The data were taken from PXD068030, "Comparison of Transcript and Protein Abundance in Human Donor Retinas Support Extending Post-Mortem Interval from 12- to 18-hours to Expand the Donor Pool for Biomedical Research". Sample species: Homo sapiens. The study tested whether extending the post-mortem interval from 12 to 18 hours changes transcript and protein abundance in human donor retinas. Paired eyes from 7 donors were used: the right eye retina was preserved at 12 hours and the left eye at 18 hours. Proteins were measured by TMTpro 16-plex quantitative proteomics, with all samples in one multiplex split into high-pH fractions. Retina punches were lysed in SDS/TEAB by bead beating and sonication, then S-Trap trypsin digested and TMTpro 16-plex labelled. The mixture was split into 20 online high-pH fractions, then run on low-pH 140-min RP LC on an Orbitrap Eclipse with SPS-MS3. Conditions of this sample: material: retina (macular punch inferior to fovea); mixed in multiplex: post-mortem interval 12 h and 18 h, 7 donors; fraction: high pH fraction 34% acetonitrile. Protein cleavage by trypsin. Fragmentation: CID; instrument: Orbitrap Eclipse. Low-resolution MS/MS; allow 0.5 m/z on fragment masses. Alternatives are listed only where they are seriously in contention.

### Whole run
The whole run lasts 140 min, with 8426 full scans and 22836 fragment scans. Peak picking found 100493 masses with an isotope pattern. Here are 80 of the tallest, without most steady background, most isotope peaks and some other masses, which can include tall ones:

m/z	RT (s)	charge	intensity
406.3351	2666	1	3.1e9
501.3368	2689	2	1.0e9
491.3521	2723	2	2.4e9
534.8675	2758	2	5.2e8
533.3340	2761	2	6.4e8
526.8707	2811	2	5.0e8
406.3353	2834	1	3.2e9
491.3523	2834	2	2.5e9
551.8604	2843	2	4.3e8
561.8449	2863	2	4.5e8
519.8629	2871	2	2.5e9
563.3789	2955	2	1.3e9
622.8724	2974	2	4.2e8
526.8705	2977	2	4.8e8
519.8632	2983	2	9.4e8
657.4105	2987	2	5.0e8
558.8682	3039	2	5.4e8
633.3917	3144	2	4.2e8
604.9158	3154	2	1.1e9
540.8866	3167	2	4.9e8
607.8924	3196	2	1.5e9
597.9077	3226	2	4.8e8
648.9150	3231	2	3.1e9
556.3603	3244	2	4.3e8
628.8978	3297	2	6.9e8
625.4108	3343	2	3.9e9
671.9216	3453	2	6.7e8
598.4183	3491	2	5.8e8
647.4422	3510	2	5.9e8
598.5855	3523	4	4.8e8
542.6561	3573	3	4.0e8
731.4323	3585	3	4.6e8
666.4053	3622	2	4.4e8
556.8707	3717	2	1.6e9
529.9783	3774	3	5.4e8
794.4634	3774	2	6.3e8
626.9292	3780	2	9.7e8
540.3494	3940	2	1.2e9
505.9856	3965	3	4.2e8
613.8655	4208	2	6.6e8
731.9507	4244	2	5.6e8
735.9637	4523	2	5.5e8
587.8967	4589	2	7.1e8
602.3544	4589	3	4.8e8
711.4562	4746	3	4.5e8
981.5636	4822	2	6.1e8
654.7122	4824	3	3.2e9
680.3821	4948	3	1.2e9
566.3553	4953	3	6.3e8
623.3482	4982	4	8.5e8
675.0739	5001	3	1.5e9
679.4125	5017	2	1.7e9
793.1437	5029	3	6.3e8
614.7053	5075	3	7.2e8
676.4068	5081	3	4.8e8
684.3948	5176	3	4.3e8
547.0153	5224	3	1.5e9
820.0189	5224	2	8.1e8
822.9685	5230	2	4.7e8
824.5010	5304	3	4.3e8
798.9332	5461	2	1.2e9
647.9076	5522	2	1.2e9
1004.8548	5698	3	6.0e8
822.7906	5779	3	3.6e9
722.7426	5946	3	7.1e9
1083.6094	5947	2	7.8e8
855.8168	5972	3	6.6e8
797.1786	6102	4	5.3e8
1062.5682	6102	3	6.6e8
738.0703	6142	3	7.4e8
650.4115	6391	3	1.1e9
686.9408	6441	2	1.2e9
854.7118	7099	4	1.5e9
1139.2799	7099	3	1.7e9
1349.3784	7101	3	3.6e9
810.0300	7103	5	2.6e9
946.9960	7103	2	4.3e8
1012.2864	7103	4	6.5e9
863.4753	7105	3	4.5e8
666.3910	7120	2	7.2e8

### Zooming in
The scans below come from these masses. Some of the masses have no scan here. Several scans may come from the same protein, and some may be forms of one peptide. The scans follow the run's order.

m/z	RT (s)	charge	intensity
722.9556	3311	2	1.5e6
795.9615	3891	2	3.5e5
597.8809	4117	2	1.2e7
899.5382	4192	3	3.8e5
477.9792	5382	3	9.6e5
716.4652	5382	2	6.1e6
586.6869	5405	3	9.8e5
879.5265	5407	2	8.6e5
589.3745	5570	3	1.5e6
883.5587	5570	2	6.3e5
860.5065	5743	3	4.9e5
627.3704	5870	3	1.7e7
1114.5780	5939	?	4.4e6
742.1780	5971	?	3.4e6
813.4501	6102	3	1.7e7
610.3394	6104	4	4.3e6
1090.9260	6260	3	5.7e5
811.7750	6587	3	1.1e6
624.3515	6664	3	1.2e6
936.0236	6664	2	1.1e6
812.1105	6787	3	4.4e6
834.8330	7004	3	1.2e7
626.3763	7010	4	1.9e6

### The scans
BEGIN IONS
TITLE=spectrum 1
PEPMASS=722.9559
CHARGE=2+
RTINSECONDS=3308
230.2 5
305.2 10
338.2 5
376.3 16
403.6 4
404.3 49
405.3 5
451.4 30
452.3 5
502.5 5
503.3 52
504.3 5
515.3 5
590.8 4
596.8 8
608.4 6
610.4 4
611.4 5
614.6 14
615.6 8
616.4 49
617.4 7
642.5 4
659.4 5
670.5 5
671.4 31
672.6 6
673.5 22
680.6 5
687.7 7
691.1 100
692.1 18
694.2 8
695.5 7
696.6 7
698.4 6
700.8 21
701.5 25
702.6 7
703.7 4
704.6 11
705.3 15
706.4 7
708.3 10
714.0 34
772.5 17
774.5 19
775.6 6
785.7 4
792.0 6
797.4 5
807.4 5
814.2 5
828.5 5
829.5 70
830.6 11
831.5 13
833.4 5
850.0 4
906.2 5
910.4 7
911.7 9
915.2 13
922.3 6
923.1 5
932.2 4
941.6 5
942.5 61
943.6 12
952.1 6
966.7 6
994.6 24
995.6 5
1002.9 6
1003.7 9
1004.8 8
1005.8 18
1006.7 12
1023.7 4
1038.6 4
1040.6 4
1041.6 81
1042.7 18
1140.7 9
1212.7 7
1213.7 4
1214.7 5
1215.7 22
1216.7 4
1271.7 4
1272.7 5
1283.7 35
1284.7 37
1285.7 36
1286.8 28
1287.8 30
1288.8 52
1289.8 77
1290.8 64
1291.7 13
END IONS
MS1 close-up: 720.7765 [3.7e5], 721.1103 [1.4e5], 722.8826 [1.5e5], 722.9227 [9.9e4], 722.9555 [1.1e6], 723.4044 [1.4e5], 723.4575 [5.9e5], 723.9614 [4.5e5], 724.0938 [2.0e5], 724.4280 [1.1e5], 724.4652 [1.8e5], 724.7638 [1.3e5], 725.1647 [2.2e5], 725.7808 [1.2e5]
Candidates:
  [+304.2071]-VVLGTGYK[+304.2071] 0.99
Annotated peaks: 451.4 y1, 614.6 y2, 671.4 y3, 772.5 y4, 829.5 y5, 942.5 y6, 1041.6 y7, 404.3 b1, 503.3 b2, 616.4 b3, 673.5 b4, 774.5 b5, 831.5 b6, 994.6 b7, 1023.7 y7-H2O, 376.3 a1, 714.0 precursor-H2O++, 405.3 b1 13C, 452.3 y1 13C, 504.3 b2 13C, 615.6 y2 13C, 617.4 b3 13C, 672.6 y3 13C, 775.6 b5 13C, 830.6 y5 13C, 943.6 y6 13C, 995.6 b7 13C, 1042.7 y7 13C

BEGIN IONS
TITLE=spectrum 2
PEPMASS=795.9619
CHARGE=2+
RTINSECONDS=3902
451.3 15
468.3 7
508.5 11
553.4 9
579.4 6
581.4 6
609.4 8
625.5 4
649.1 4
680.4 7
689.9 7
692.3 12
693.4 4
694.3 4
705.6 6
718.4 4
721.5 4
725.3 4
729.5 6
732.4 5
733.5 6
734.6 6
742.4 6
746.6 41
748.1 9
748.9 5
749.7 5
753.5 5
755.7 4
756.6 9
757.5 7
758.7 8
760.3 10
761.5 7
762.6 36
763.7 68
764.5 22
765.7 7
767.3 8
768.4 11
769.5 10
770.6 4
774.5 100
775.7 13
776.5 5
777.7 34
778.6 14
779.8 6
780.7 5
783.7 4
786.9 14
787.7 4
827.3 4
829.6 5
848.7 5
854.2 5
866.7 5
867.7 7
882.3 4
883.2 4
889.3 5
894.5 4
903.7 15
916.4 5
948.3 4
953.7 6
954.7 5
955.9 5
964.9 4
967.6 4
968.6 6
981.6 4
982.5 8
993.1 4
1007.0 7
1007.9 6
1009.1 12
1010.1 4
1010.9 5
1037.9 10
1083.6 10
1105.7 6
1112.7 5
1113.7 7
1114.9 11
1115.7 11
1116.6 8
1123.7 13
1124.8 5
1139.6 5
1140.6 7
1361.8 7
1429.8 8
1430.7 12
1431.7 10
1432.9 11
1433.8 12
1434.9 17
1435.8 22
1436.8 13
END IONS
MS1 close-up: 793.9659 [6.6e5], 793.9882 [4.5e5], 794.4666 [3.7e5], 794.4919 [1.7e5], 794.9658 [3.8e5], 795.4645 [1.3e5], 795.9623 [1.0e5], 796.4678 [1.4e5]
Candidates:
  [+304.2071]-YLGSWATGK[+304.2071] 0.90
Annotated peaks: 451.3 y1, 508.5 y2, 609.4 y3, 680.4 y4, 953.7 y6, 1123.7 y8, 468.3 b1, 581.4 b2, 725.3 b4, 982.5 b6, 1083.6 b7, 1140.6 b8, 1105.7 y8-H2O, 553.4 a2, 786.9 precursor-H2O++, 1124.8 y8 13C

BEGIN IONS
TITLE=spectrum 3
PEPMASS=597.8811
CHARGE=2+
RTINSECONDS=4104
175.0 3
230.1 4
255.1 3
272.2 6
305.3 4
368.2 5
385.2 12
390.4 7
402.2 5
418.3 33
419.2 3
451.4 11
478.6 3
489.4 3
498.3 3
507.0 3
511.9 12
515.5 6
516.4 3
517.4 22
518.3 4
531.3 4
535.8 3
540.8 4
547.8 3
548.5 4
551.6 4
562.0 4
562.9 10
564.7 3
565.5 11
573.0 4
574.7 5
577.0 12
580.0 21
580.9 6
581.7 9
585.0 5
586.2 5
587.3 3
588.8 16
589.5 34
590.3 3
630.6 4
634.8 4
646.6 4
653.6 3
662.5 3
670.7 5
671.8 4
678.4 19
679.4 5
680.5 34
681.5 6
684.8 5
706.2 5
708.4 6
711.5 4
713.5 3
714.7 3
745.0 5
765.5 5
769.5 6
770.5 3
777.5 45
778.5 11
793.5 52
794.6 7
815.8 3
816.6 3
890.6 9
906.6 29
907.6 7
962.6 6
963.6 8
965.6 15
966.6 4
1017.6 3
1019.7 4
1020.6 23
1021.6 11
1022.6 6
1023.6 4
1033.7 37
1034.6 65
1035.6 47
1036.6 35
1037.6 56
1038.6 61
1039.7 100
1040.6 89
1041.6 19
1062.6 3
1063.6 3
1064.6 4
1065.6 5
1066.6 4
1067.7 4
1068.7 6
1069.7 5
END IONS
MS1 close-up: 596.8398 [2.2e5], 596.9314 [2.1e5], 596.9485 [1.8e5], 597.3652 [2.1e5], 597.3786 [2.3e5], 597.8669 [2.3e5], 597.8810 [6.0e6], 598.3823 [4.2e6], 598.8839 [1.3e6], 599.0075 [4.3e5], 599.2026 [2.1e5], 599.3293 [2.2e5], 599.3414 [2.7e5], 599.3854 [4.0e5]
Candidates:
  [+304.2071]-LVYILNR 0.98
Annotated peaks: 402.2 y3, 678.4 y5, 777.5 y6, 418.3 b1, 517.4 b2, 680.5 b3, 793.5 b4, 906.6 b5, 1020.6 b6, 272.2 y2-NH3, 385.2 y3-NH3, 498.3 y4-NH3, 390.4 a1, 489.4 a2, 588.8 precursor-H2O++, 419.2 b1 13C, 518.3 b2 13C, 679.4 y5 13C, 681.5 b3 13C, 778.5 y6 13C, 794.6 b4 13C, 907.6 b5 13C, 1021.6 b6 13C

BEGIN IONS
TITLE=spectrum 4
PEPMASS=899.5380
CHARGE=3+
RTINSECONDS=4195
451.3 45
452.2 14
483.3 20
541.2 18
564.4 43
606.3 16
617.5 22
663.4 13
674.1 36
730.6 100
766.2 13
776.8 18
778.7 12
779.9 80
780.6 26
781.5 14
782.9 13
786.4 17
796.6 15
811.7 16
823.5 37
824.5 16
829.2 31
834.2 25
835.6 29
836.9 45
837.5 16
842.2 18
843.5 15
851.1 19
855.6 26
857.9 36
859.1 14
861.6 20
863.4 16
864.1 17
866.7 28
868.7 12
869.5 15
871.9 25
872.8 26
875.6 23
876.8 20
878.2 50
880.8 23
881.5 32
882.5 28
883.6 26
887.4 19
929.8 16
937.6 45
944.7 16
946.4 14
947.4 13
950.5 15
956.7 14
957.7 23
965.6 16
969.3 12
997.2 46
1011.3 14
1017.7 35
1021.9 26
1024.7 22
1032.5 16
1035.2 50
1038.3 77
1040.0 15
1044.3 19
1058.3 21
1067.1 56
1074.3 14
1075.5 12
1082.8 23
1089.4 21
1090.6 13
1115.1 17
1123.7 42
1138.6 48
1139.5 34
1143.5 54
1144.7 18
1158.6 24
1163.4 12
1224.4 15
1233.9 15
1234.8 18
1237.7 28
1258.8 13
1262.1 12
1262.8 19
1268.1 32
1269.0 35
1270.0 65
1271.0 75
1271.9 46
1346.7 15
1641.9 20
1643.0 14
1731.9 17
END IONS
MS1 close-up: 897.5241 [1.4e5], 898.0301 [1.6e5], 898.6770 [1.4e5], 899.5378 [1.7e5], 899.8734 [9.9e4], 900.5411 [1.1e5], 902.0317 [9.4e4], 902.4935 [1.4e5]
Candidates:
  [+304.2071]-DIK[+304.2071]PGNLLVNSNC[+57.0215]VLK[+304.2071] 0.99
Annotated peaks: 451.3 y1, 564.4 y2, 663.4 y3, 823.5 y4, 1024.7 y6, 1138.6 y7, 1237.7 y8, 1731.9 y13, 866.7 y13++, 1082.8 y14++, 965.6 b3, 483.3 b3++, 1233.9 b6, 617.5 b6++, 1346.7 b7, 674.1 b7++, 730.6 b8++, 779.9 b9++, 836.9 b10++, 880.8 b11++, 1017.7 b13++, 1067.1 b14++, 1123.7 b15++, 452.2 y1 13C, 824.5 y4 13C, 1139.5 y7 13C

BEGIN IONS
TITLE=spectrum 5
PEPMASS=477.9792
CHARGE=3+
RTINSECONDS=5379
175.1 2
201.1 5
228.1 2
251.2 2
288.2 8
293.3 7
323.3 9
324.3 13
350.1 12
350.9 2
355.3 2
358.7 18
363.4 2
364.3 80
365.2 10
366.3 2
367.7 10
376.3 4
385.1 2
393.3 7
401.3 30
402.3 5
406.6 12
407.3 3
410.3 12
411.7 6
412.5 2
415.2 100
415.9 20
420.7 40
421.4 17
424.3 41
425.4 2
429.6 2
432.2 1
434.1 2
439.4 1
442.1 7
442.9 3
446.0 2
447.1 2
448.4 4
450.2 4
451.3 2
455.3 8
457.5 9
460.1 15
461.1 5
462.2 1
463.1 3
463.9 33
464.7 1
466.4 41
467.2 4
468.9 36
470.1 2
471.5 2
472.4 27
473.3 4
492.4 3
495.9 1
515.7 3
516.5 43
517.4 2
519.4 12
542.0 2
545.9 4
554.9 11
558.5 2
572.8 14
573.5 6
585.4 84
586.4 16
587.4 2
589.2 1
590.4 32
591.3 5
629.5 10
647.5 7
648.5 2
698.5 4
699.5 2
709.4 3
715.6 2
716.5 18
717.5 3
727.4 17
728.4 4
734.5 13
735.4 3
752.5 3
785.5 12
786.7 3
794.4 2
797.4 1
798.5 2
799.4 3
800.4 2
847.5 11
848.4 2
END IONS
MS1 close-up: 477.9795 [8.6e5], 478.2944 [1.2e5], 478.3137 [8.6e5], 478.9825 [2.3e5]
Candidates:
  [+304.2071]-TIQSIIAIIR 0.99
Annotated peaks: 175.1 y1, 288.2 y2, 401.3 y3, 472.4 y4, 585.4 y5, 293.3 y5++, 698.5 y6, 350.1 y6++, 785.5 y7, 393.3 y7++, 457.5 y8++, 519.4 b2, 647.5 b3, 734.5 b4, 367.7 b4++, 847.5 b5, 424.3 b5++, 516.5 b7++, 572.8 b8++, 629.5 b9++, 455.3 y4-NH3, 716.5 b4-H2O, 415.2 b5-H2O++, 402.3 y3 13C, 473.3 y4 13C, 586.4 y5 13C, 648.5 b3 13C, 699.5 y6 13C, 735.4 b4 13C, 786.7 y7 13C, 848.4 b5 13C

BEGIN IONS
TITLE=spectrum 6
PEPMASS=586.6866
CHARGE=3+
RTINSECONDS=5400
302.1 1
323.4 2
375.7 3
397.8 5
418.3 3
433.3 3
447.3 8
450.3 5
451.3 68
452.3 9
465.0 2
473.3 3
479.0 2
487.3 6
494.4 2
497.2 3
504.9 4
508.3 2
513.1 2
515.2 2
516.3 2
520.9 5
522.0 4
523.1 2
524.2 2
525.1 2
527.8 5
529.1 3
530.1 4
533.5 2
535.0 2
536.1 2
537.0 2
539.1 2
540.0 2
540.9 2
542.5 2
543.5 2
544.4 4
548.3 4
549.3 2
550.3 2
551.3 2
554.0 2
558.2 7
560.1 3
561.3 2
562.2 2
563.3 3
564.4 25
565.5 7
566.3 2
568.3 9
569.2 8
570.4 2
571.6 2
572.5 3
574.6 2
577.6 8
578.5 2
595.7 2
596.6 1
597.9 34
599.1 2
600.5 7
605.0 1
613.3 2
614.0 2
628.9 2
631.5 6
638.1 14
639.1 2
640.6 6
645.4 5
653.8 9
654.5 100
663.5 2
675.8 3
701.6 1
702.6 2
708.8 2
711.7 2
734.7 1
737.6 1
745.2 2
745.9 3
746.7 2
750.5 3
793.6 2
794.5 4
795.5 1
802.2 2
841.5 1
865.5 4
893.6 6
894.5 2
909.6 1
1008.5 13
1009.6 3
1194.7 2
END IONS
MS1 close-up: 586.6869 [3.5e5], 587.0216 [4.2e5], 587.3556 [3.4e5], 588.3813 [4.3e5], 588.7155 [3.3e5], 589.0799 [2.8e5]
Candidates:
  [+304.2071]-VLNYVDWIK[+304.2071] 0.99
Annotated peaks: 451.3 y1, 564.4 y2, 750.5 y3, 865.5 y4, 631.5 b3, 794.5 b4, 397.8 b4++, 893.6 b5, 447.3 b5++, 1008.5 b6, 504.9 b6++, 1194.7 b7, 597.9 b7++, 654.5 b8++, 452.3 y1 13C, 565.5 y2 13C, 795.5 b4 13C, 894.5 b5 13C, 1009.6 b6 13C

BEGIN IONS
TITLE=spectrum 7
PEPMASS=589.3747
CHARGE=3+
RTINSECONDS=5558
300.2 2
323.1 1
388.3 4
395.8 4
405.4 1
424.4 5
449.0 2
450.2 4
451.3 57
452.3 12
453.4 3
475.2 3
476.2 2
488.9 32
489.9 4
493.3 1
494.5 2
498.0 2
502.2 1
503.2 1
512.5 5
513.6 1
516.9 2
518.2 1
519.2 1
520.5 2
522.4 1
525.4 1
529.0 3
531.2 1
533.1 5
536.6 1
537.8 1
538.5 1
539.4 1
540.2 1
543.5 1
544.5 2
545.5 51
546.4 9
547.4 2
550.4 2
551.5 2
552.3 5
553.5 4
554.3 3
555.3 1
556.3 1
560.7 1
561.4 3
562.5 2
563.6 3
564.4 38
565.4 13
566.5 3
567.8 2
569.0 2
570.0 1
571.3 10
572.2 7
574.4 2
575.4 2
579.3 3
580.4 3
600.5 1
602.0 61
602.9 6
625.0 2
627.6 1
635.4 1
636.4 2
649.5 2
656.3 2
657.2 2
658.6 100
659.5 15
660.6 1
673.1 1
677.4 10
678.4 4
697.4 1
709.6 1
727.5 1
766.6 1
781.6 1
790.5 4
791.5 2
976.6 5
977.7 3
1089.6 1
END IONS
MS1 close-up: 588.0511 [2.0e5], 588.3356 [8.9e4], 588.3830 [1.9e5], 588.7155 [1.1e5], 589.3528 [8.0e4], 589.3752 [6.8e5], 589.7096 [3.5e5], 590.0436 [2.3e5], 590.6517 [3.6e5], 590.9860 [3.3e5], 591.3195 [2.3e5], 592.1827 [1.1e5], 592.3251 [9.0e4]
Candidates:
  [+304.2071]-FPQIGELILK[+304.2071] 0.99
Annotated peaks: 451.3 y1, 564.4 y2, 602.0 b8++, 658.6 b9++, 488.9 b6++ or y6++, 545.5 b7++ or y7++, 677.4 y3 or b3, 565.4 y2 13C

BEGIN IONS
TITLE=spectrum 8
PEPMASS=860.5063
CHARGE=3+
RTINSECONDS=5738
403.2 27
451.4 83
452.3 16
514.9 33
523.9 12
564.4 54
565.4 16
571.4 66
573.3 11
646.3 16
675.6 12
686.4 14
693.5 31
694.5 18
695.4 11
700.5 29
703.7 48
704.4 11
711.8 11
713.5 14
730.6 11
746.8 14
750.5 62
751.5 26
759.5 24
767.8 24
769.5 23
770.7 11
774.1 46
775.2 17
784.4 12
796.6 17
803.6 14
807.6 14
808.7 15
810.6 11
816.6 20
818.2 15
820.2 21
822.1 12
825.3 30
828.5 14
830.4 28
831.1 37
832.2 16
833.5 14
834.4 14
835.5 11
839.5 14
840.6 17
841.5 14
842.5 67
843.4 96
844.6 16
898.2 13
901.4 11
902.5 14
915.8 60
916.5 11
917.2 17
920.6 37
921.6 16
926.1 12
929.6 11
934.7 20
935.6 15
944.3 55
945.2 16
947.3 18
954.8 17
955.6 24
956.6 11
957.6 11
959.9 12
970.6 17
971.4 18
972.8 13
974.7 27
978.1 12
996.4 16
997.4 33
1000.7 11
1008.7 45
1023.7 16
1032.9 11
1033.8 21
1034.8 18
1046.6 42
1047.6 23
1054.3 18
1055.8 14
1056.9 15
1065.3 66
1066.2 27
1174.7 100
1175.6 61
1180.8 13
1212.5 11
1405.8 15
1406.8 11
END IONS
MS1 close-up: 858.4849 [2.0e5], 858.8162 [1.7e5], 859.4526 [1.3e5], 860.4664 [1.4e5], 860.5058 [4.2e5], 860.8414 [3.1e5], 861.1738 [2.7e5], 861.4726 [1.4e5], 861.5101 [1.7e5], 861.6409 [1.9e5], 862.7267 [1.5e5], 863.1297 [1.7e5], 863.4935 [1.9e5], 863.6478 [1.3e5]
Candidates:
  [+304.2071]-NNIISTVQPGAFLGLGELK[+304.2071] 0.99
Annotated peaks: 451.4 y1, 564.4 y2, 693.5 y3, 750.5 y4, 920.6 y6, 1033.8 y7, 1180.8 y8, 1405.8 y11, 703.7 y11++, 646.3 b3, 759.5 b4, 1046.6 b7, 1174.7 b8, 700.5 b11++, 774.1 b12++, 830.4 b13++, 915.8 b15++, 944.3 b16++, 1008.7 b17++, 1065.3 b18++, 828.5 b5-H2O, 452.3 y1 13C, 565.4 y2 13C, 694.5 y3 13C, 751.5 y4 13C, 921.6 y6 13C, 1047.6 b7 13C, 1175.6 b8 13C, 1406.8 y11 13C

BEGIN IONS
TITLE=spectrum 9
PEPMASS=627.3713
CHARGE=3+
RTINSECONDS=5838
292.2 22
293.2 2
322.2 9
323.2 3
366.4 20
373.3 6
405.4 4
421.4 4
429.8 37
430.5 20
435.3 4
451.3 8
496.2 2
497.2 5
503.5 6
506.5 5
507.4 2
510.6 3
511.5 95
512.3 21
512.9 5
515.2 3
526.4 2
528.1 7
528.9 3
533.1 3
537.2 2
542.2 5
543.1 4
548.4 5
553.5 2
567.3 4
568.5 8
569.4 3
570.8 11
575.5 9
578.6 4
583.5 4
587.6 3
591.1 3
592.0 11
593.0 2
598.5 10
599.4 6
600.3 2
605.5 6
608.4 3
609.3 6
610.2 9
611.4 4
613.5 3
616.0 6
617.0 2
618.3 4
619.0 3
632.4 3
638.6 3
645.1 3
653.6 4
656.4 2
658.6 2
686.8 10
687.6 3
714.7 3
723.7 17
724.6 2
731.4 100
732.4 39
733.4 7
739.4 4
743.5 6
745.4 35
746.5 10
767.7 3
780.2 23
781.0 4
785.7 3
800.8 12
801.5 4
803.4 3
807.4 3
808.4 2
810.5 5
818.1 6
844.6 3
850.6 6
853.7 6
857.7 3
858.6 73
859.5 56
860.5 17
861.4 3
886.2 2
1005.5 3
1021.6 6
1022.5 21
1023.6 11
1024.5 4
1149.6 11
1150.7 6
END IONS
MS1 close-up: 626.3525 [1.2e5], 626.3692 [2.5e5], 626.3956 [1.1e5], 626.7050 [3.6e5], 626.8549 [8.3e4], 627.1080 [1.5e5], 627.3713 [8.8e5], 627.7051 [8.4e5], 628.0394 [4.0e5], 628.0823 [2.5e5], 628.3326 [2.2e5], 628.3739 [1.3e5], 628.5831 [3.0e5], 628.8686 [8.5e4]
Candidates:
  [+304.2071]-VLDIIYQPQAIFR 0.99
Annotated peaks: 322.2 y2, 435.3 y3, 731.4 y6, 366.4 y6++, 430.5 y7++, 1022.5 y8, 632.4 b3, 745.4 b4, 858.6 b5, 1021.6 b6, 511.5 b6++, 1149.6 b7, 575.5 b7++, 723.7 b10++, 780.2 b11++, 732.4 y6 13C, 746.5 b4 13C, 1023.6 y8 13C, 1150.7 b7 13C

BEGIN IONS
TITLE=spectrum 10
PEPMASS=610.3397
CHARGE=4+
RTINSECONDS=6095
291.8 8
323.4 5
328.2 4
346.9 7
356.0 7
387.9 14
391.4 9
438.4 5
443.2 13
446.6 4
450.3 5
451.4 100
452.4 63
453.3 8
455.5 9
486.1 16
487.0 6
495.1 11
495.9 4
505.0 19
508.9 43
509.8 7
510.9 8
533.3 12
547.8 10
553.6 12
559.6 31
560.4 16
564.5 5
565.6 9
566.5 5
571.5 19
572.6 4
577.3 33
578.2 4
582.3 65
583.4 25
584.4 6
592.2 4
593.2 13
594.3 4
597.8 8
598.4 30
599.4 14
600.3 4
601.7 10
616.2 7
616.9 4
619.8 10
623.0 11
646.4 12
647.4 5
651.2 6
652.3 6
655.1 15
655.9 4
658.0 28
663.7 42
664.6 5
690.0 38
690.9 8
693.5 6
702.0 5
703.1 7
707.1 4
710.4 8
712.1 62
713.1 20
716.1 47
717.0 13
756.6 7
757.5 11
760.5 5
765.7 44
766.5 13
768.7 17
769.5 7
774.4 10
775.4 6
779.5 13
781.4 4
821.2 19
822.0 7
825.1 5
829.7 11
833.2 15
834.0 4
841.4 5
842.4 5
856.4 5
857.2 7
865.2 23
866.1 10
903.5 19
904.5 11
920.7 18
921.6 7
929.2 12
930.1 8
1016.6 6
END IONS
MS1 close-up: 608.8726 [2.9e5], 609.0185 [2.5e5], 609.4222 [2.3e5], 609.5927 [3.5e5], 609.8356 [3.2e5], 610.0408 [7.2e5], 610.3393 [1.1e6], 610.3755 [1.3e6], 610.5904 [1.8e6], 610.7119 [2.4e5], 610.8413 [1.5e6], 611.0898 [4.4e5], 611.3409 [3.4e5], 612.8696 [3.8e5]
Candidates:
  [+304.2071]-LDLQEINNWVQAQMK[+304.2071] 0.99
Annotated peaks: 451.4 y1, 582.3 y2, 710.4 y3, 781.4 y4, 391.4 y4++, 455.5 y5++, 505.0 y6++, 655.1 y8++, 712.1 y9++, 768.7 y10++, 833.2 y11++, 533.3 b2, 646.4 b3, 774.4 b4, 903.5 b5, 1016.6 b6, 508.9 b6++, 623.0 b8++, 716.1 b9++, 765.7 b10++, 829.7 b11++, 865.2 b12++, 929.2 b13++, 583.4 y2 13C, 647.4 b3 13C, 775.4 b4 13C, 904.5 b5 13C

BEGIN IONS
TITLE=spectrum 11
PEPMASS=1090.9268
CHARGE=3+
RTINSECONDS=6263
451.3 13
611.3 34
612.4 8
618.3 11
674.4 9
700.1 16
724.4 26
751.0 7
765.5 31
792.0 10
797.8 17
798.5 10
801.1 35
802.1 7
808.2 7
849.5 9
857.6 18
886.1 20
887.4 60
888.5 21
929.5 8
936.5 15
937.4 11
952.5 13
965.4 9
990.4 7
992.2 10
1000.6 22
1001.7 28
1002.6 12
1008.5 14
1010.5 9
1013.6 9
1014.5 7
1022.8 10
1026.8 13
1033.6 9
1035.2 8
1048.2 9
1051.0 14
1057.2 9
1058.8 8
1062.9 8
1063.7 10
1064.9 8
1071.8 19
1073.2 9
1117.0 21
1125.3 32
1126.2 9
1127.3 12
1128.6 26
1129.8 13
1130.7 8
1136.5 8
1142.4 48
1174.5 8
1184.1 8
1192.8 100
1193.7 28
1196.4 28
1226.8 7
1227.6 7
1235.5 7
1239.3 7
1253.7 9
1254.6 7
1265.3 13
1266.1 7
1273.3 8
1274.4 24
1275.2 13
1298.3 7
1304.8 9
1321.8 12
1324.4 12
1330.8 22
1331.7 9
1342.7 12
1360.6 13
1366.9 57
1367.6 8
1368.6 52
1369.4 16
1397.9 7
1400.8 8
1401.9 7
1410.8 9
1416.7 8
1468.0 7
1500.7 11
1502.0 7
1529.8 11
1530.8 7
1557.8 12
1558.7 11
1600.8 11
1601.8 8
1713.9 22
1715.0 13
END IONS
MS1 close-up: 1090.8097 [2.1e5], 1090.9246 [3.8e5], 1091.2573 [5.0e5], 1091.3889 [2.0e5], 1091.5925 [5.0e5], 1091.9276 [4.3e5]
Candidates:
  [+304.2071]-SLIFDQSGTYLALGGTDVQIYIC[+57.0215]K[+304.2071] 0.99
Annotated peaks: 451.3 y1, 611.3 y2, 724.4 y3, 887.4 y4, 1000.6 y5, 1128.6 y6, 1227.6 y7, 1342.7 y8, 1500.7 y10, 751.0 y10++, 1557.8 y11, 1196.4 y19++, 618.3 b3, 765.5 b4, 1008.5 b6, 1416.7 b10, 1529.8 b11, 1600.8 b12, 801.1 b12++, 1713.9 b13, 857.6 b13++, 886.1 b14++, 1022.8 b17++, 1192.8 b20++, 1274.4 b21++, 1330.8 b22++, 1410.8 b23++, 792.0 b12-H2O++, 1013.6 b17-H2O++, 1127.3 b19-H2O++, 1265.3 b21-H2O++, 1321.8 b22-H2O++, 1253.7 b9 or y20++, 612.4 y2 13C, 888.5 y4 13C, 1129.8 y6 13C, 1530.8 b11 13C, 1558.7 y11 13C, 1601.8 b12 13C, 1715.0 b13 13C

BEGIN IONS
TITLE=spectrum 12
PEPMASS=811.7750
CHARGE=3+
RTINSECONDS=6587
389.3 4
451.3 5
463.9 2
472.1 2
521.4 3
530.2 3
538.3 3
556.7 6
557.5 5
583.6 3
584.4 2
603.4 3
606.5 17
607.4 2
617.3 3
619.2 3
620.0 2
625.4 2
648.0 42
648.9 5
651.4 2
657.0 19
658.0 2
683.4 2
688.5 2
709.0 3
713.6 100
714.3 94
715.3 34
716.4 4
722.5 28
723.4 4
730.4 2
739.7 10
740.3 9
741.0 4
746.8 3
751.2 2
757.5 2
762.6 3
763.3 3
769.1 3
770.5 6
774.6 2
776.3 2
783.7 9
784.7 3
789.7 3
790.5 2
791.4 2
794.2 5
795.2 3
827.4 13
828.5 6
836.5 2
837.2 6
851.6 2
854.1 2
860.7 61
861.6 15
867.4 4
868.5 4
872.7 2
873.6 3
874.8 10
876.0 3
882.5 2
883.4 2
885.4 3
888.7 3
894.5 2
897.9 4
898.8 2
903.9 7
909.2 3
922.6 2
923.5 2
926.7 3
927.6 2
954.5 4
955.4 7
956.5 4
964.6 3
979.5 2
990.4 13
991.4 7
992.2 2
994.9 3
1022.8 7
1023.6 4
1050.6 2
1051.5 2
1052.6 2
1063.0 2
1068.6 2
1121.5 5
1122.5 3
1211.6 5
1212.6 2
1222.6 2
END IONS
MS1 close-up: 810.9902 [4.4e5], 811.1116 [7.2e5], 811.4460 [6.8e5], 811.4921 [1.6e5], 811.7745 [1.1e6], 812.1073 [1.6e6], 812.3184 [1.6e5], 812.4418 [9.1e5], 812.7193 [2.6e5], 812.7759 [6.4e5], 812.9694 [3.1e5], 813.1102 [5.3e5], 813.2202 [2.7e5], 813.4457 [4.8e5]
Candidates:
  [+304.2071]-GIQPLLDAVTMYLPSPEER 0.99
Annotated peaks: 530.2 y4, 617.3 y5, 827.4 y7, 990.4 y8, 1121.5 y9, 1222.6 y10, 603.4 b3, 926.7 b6, 1211.6 b9, 606.5 b9++, 657.0 b10++, 722.5 b11++, 860.7 b13++, 648.0 b10-H2O++, 713.6 b11-H2O++, 828.5 y7 13C, 927.6 b6 13C, 991.4 y8 13C, 1122.5 y9 13C, 1212.6 b9 13C

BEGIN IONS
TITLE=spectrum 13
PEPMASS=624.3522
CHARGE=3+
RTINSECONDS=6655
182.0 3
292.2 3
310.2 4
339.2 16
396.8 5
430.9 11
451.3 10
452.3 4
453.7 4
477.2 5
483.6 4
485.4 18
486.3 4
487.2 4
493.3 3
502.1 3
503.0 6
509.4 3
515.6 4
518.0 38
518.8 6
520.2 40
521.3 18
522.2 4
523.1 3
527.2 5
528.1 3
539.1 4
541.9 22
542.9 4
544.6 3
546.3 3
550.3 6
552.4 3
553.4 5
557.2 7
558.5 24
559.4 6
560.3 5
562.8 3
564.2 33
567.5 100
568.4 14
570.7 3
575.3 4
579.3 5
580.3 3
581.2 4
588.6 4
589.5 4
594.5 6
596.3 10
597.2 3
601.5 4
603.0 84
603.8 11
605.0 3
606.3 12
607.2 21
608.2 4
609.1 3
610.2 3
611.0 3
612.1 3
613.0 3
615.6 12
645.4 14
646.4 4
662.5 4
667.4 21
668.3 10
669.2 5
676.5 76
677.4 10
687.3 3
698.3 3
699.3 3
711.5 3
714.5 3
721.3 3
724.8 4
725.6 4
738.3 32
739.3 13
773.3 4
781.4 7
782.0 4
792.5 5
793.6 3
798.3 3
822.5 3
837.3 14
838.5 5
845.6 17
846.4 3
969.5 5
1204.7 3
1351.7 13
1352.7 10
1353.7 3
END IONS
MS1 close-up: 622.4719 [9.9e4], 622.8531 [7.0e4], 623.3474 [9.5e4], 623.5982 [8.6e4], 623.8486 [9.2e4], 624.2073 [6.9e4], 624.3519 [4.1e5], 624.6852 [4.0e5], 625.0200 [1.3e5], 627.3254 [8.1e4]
Candidates:
  [+304.2071]-LGAVFNQVAFPLQY 0.99
Annotated peaks: 182.0 y1, 310.2 y2, 520.2 y4, 738.3 y6, 837.3 y7, 546.3 b3, 645.4 b4, 792.5 b5, 518.0 b7++, 567.5 b8++, 1204.7 b9, 603.0 b9++, 1351.7 b10, 676.5 b10++, 781.4 b12++, 845.6 b13++, 721.3 y6-NH3, 558.5 b8-H2O++, 667.4 y5 or b10-H2O++, 521.3 y4 13C, 646.4 b4 13C, 739.3 y6 13C, 793.6 b5 13C, 838.5 y7 13C, 1352.7 b10 13C

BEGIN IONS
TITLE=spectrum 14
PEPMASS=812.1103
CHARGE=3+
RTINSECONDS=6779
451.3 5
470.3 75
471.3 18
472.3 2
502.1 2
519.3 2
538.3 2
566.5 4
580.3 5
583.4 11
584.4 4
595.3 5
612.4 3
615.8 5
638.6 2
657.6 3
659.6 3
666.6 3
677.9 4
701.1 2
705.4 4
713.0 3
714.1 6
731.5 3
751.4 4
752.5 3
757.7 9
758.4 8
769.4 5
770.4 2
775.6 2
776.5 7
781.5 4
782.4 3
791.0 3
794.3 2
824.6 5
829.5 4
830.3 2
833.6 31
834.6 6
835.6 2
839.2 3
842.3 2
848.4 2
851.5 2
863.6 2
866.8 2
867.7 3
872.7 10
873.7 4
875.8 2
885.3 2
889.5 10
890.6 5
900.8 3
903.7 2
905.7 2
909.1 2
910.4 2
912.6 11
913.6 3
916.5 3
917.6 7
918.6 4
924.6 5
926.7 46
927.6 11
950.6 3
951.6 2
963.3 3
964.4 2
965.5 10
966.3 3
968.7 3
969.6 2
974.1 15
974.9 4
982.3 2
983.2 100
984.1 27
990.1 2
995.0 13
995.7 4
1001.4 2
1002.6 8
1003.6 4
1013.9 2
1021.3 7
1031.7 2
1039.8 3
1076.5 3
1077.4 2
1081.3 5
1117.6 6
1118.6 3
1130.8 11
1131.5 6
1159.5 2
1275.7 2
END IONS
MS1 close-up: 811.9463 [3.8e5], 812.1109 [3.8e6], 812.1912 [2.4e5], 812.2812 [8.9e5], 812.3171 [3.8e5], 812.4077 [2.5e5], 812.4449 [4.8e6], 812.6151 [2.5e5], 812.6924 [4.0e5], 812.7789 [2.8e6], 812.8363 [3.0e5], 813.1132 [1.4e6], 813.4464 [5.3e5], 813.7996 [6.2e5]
Candidates:
  [+304.2071]-TLWAILDGTDQM[+15.9949]WLPVVR 0.99
Annotated peaks: 470.3 y4, 583.4 y5, 769.4 y6, 916.5 y7, 1159.5 y9, 519.3 b2, 705.4 b3, 776.5 b4, 889.5 b5, 1002.6 b6, 1117.6 b7, 1275.7 b9, 833.6 b12++, 926.7 b13++, 983.2 b14++, 1130.8 b17++, 758.4 b4-H2O, 974.1 b14-H2O++, 471.3 y4 13C, 584.4 y5 13C, 770.4 y6 13C, 890.6 b5 13C, 1003.6 b6 13C, 1118.6 b7 13C

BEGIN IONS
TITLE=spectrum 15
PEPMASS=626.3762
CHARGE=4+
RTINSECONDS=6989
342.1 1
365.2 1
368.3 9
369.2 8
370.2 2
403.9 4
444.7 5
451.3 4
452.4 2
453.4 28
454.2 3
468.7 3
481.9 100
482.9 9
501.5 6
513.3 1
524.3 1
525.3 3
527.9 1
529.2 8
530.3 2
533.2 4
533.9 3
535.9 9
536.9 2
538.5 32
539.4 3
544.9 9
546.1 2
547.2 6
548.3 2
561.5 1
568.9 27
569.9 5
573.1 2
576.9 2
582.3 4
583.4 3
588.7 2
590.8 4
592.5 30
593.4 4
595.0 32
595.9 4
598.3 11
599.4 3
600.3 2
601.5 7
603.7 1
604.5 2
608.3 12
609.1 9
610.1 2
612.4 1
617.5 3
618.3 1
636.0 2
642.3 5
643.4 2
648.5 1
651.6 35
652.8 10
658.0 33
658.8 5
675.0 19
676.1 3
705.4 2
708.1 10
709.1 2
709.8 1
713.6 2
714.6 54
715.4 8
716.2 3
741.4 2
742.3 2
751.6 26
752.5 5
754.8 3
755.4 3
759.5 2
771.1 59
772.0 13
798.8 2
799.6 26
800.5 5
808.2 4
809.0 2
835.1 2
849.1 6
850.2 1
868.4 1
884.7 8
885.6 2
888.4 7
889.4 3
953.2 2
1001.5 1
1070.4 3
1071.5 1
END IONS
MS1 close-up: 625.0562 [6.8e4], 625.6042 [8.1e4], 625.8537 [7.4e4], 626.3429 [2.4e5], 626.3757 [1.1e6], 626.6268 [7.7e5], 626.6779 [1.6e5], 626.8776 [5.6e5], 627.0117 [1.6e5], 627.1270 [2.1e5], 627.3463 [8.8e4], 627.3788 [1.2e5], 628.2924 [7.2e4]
Candidates:
  [+304.2071]-EIPDEISILLLGVAHFK[+304.2071] 0.99
Annotated peaks: 451.3 y1, 598.3 y2, 368.3 y3++, 453.4 y5++, 481.9 y6++, 538.5 y7++, 595.0 y8++, 651.6 y9++, 708.1 y10++, 751.6 y11++, 808.2 y12++, 547.2 b2, 888.4 b5, 544.9 b7++, 658.0 b9++, 714.6 b10++, 771.1 b11++, 884.7 b14++, 953.2 b15++, 592.5 b8-H2O++, 548.3 b2 13C, 599.4 y2 13C, 889.4 b5 13C

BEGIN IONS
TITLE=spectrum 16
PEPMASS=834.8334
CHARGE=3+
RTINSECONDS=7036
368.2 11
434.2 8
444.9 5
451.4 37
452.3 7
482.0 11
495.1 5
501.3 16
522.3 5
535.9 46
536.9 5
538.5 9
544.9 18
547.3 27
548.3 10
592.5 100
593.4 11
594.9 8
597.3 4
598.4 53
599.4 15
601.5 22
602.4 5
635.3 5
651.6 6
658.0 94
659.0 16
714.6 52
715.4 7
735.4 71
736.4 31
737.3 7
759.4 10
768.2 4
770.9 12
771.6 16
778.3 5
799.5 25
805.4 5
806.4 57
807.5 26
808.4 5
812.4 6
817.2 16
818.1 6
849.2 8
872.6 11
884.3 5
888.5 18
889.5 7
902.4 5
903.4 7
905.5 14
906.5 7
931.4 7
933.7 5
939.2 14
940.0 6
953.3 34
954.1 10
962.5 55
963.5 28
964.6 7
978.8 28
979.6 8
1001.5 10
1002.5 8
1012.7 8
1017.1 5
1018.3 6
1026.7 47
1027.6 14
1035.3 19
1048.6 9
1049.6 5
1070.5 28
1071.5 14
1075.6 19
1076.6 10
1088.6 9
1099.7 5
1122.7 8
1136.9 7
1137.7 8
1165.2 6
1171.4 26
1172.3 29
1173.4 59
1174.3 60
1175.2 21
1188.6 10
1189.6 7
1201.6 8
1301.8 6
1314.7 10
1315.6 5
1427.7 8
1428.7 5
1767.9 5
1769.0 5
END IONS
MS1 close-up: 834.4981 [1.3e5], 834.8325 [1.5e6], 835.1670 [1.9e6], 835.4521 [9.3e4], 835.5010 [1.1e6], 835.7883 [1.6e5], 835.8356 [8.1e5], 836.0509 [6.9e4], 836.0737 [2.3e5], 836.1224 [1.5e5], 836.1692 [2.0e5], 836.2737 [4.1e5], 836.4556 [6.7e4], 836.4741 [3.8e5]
Same neutral mass as scan 15, at another charge. Shared peaks include that scan's b15++, y1, y2, y3++, y6++, y7++, y8++ and y9++.
Candidates:
  [+304.2071]-EIPDEISILLLGVAHFK[+304.2071] 0.99
Annotated peaks: 451.4 y1, 598.4 y2, 735.4 y3, 368.2 y3++, 806.4 y4, 905.5 y5, 962.5 y6, 482.0 y6++, 1075.6 y7, 538.5 y7++, 1188.6 y8, 594.9 y8++, 1301.8 y9, 651.6 y9++, 872.6 y13++, 978.8 y15++, 1035.3 y16++, 434.2 b1, 547.3 b2, 759.4 b4, 888.5 b5, 1001.5 b6, 1088.6 b7, 544.9 b7++, 1201.6 b8, 601.5 b8++, 1314.7 b9, 658.0 b9++, 1427.7 b10, 714.6 b10++, 770.9 b11++, 849.2 b13++, 1767.9 b14, 953.3 b15++, 1026.7 b16++, 1070.5 b7-H2O, 592.5 b8-H2O++, 501.3 y11+++ or b6++, 452.3 y1 13C, 548.3 b2 13C, 599.4 y2 13C, 736.4 y3 13C, 807.5 y4 13C, 889.5 b5 13C, 906.5 y5 13C, 963.5 y6 13C, 1002.5 b6 13C, 1071.5 b7-H2O 13C, 1076.6 y7 13C, 1189.6 y8 13C, 1315.6 b9 13C, 1428.7 b10 13C, 1769.0 b14 13C

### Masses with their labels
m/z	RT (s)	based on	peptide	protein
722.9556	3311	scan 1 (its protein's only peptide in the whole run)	[+304.2071]-VVLGTGYK[+304.2071]	SPTBN5 (rests on one peptide)
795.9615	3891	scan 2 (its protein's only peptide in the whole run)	[+304.2071]-YLGSWATGK[+304.2071]	GGA2 (rests on one peptide)
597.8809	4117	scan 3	[+304.2071]-LVYILNR	SF3B3
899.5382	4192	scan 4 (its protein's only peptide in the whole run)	[+304.2071]-DIK[+304.2071]PGNLLVNSNC[+57.0215]VLK[+304.2071]	NLK (rests on one peptide)
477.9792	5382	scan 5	[+304.2071]-TIQSIIAIIR	GNAI3 (or a close relative)
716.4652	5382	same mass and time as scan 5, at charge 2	[+304.2071]-TIQSIIAIIR	GNAI3 (or a close relative)
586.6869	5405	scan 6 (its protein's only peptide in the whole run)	[+304.2071]-VLNYVDWIK[+304.2071]	C1R (rests on one peptide)
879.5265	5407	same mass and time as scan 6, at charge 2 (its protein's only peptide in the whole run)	[+304.2071]-VLNYVDWIK[+304.2071]	C1R (rests on one peptide)
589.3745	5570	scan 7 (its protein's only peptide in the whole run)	[+304.2071]-FPQIGELILK[+304.2071]	CWC22 (rests on one peptide)
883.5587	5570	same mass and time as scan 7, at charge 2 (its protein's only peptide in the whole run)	[+304.2071]-FPQIGELILK[+304.2071]	CWC22 (rests on one peptide)
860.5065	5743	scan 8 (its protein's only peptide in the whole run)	[+304.2071]-NNIISTVQPGAFLGLGELK[+304.2071]	ADGRA2 (rests on one peptide)
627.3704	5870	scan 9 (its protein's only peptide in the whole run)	[+304.2071]-VLDIIYQPQAIFR	NLE1 (rests on one peptide)
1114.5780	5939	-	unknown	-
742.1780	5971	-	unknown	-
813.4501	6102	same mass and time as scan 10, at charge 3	[+304.2071]-LDLQEINNWVQAQMK[+304.2071]	SERPINF1
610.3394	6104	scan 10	[+304.2071]-LDLQEINNWVQAQMK[+304.2071]	SERPINF1
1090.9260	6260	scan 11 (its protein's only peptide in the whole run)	[+304.2071]-SLIFDQSGTYLALGGTDVQIYIC[+57.0215]K[+304.2071]	PRPF19 (rests on one peptide)
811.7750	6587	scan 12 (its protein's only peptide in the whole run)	[+304.2071]-GIQPLLDAVTMYLPSPEER	GFM2 (rests on one peptide)
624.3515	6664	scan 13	[+304.2071]-LGAVFNQVAFPLQY	SF3B3
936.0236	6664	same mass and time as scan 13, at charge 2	[+304.2071]-LGAVFNQVAFPLQY	SF3B3
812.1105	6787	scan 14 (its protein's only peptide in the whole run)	[+304.2071]-TLWAILDGTDQM[+15.9949]WLPVVR	PGAM2 (rests on one peptide)
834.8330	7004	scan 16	[+304.2071]-EIPDEISILLLGVAHFK[+304.2071]	SERPINF1
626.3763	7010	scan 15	[+304.2071]-EIPDEISILLLGVAHFK[+304.2071]	SERPINF1

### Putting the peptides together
- Scans 3 and 13: 2 peptides of Splicing factor 3B subunit 3 (SF3B3, Q15393). These scans cover residues 140-146 and 770-783 of its 1217 residues.
- Scans 10, 15 and 16: 2 peptides of Pigment epithelium-derived factor (SERPINF1, P36955). These scans cover residues 175-189 and 198-214 of its 418 residues.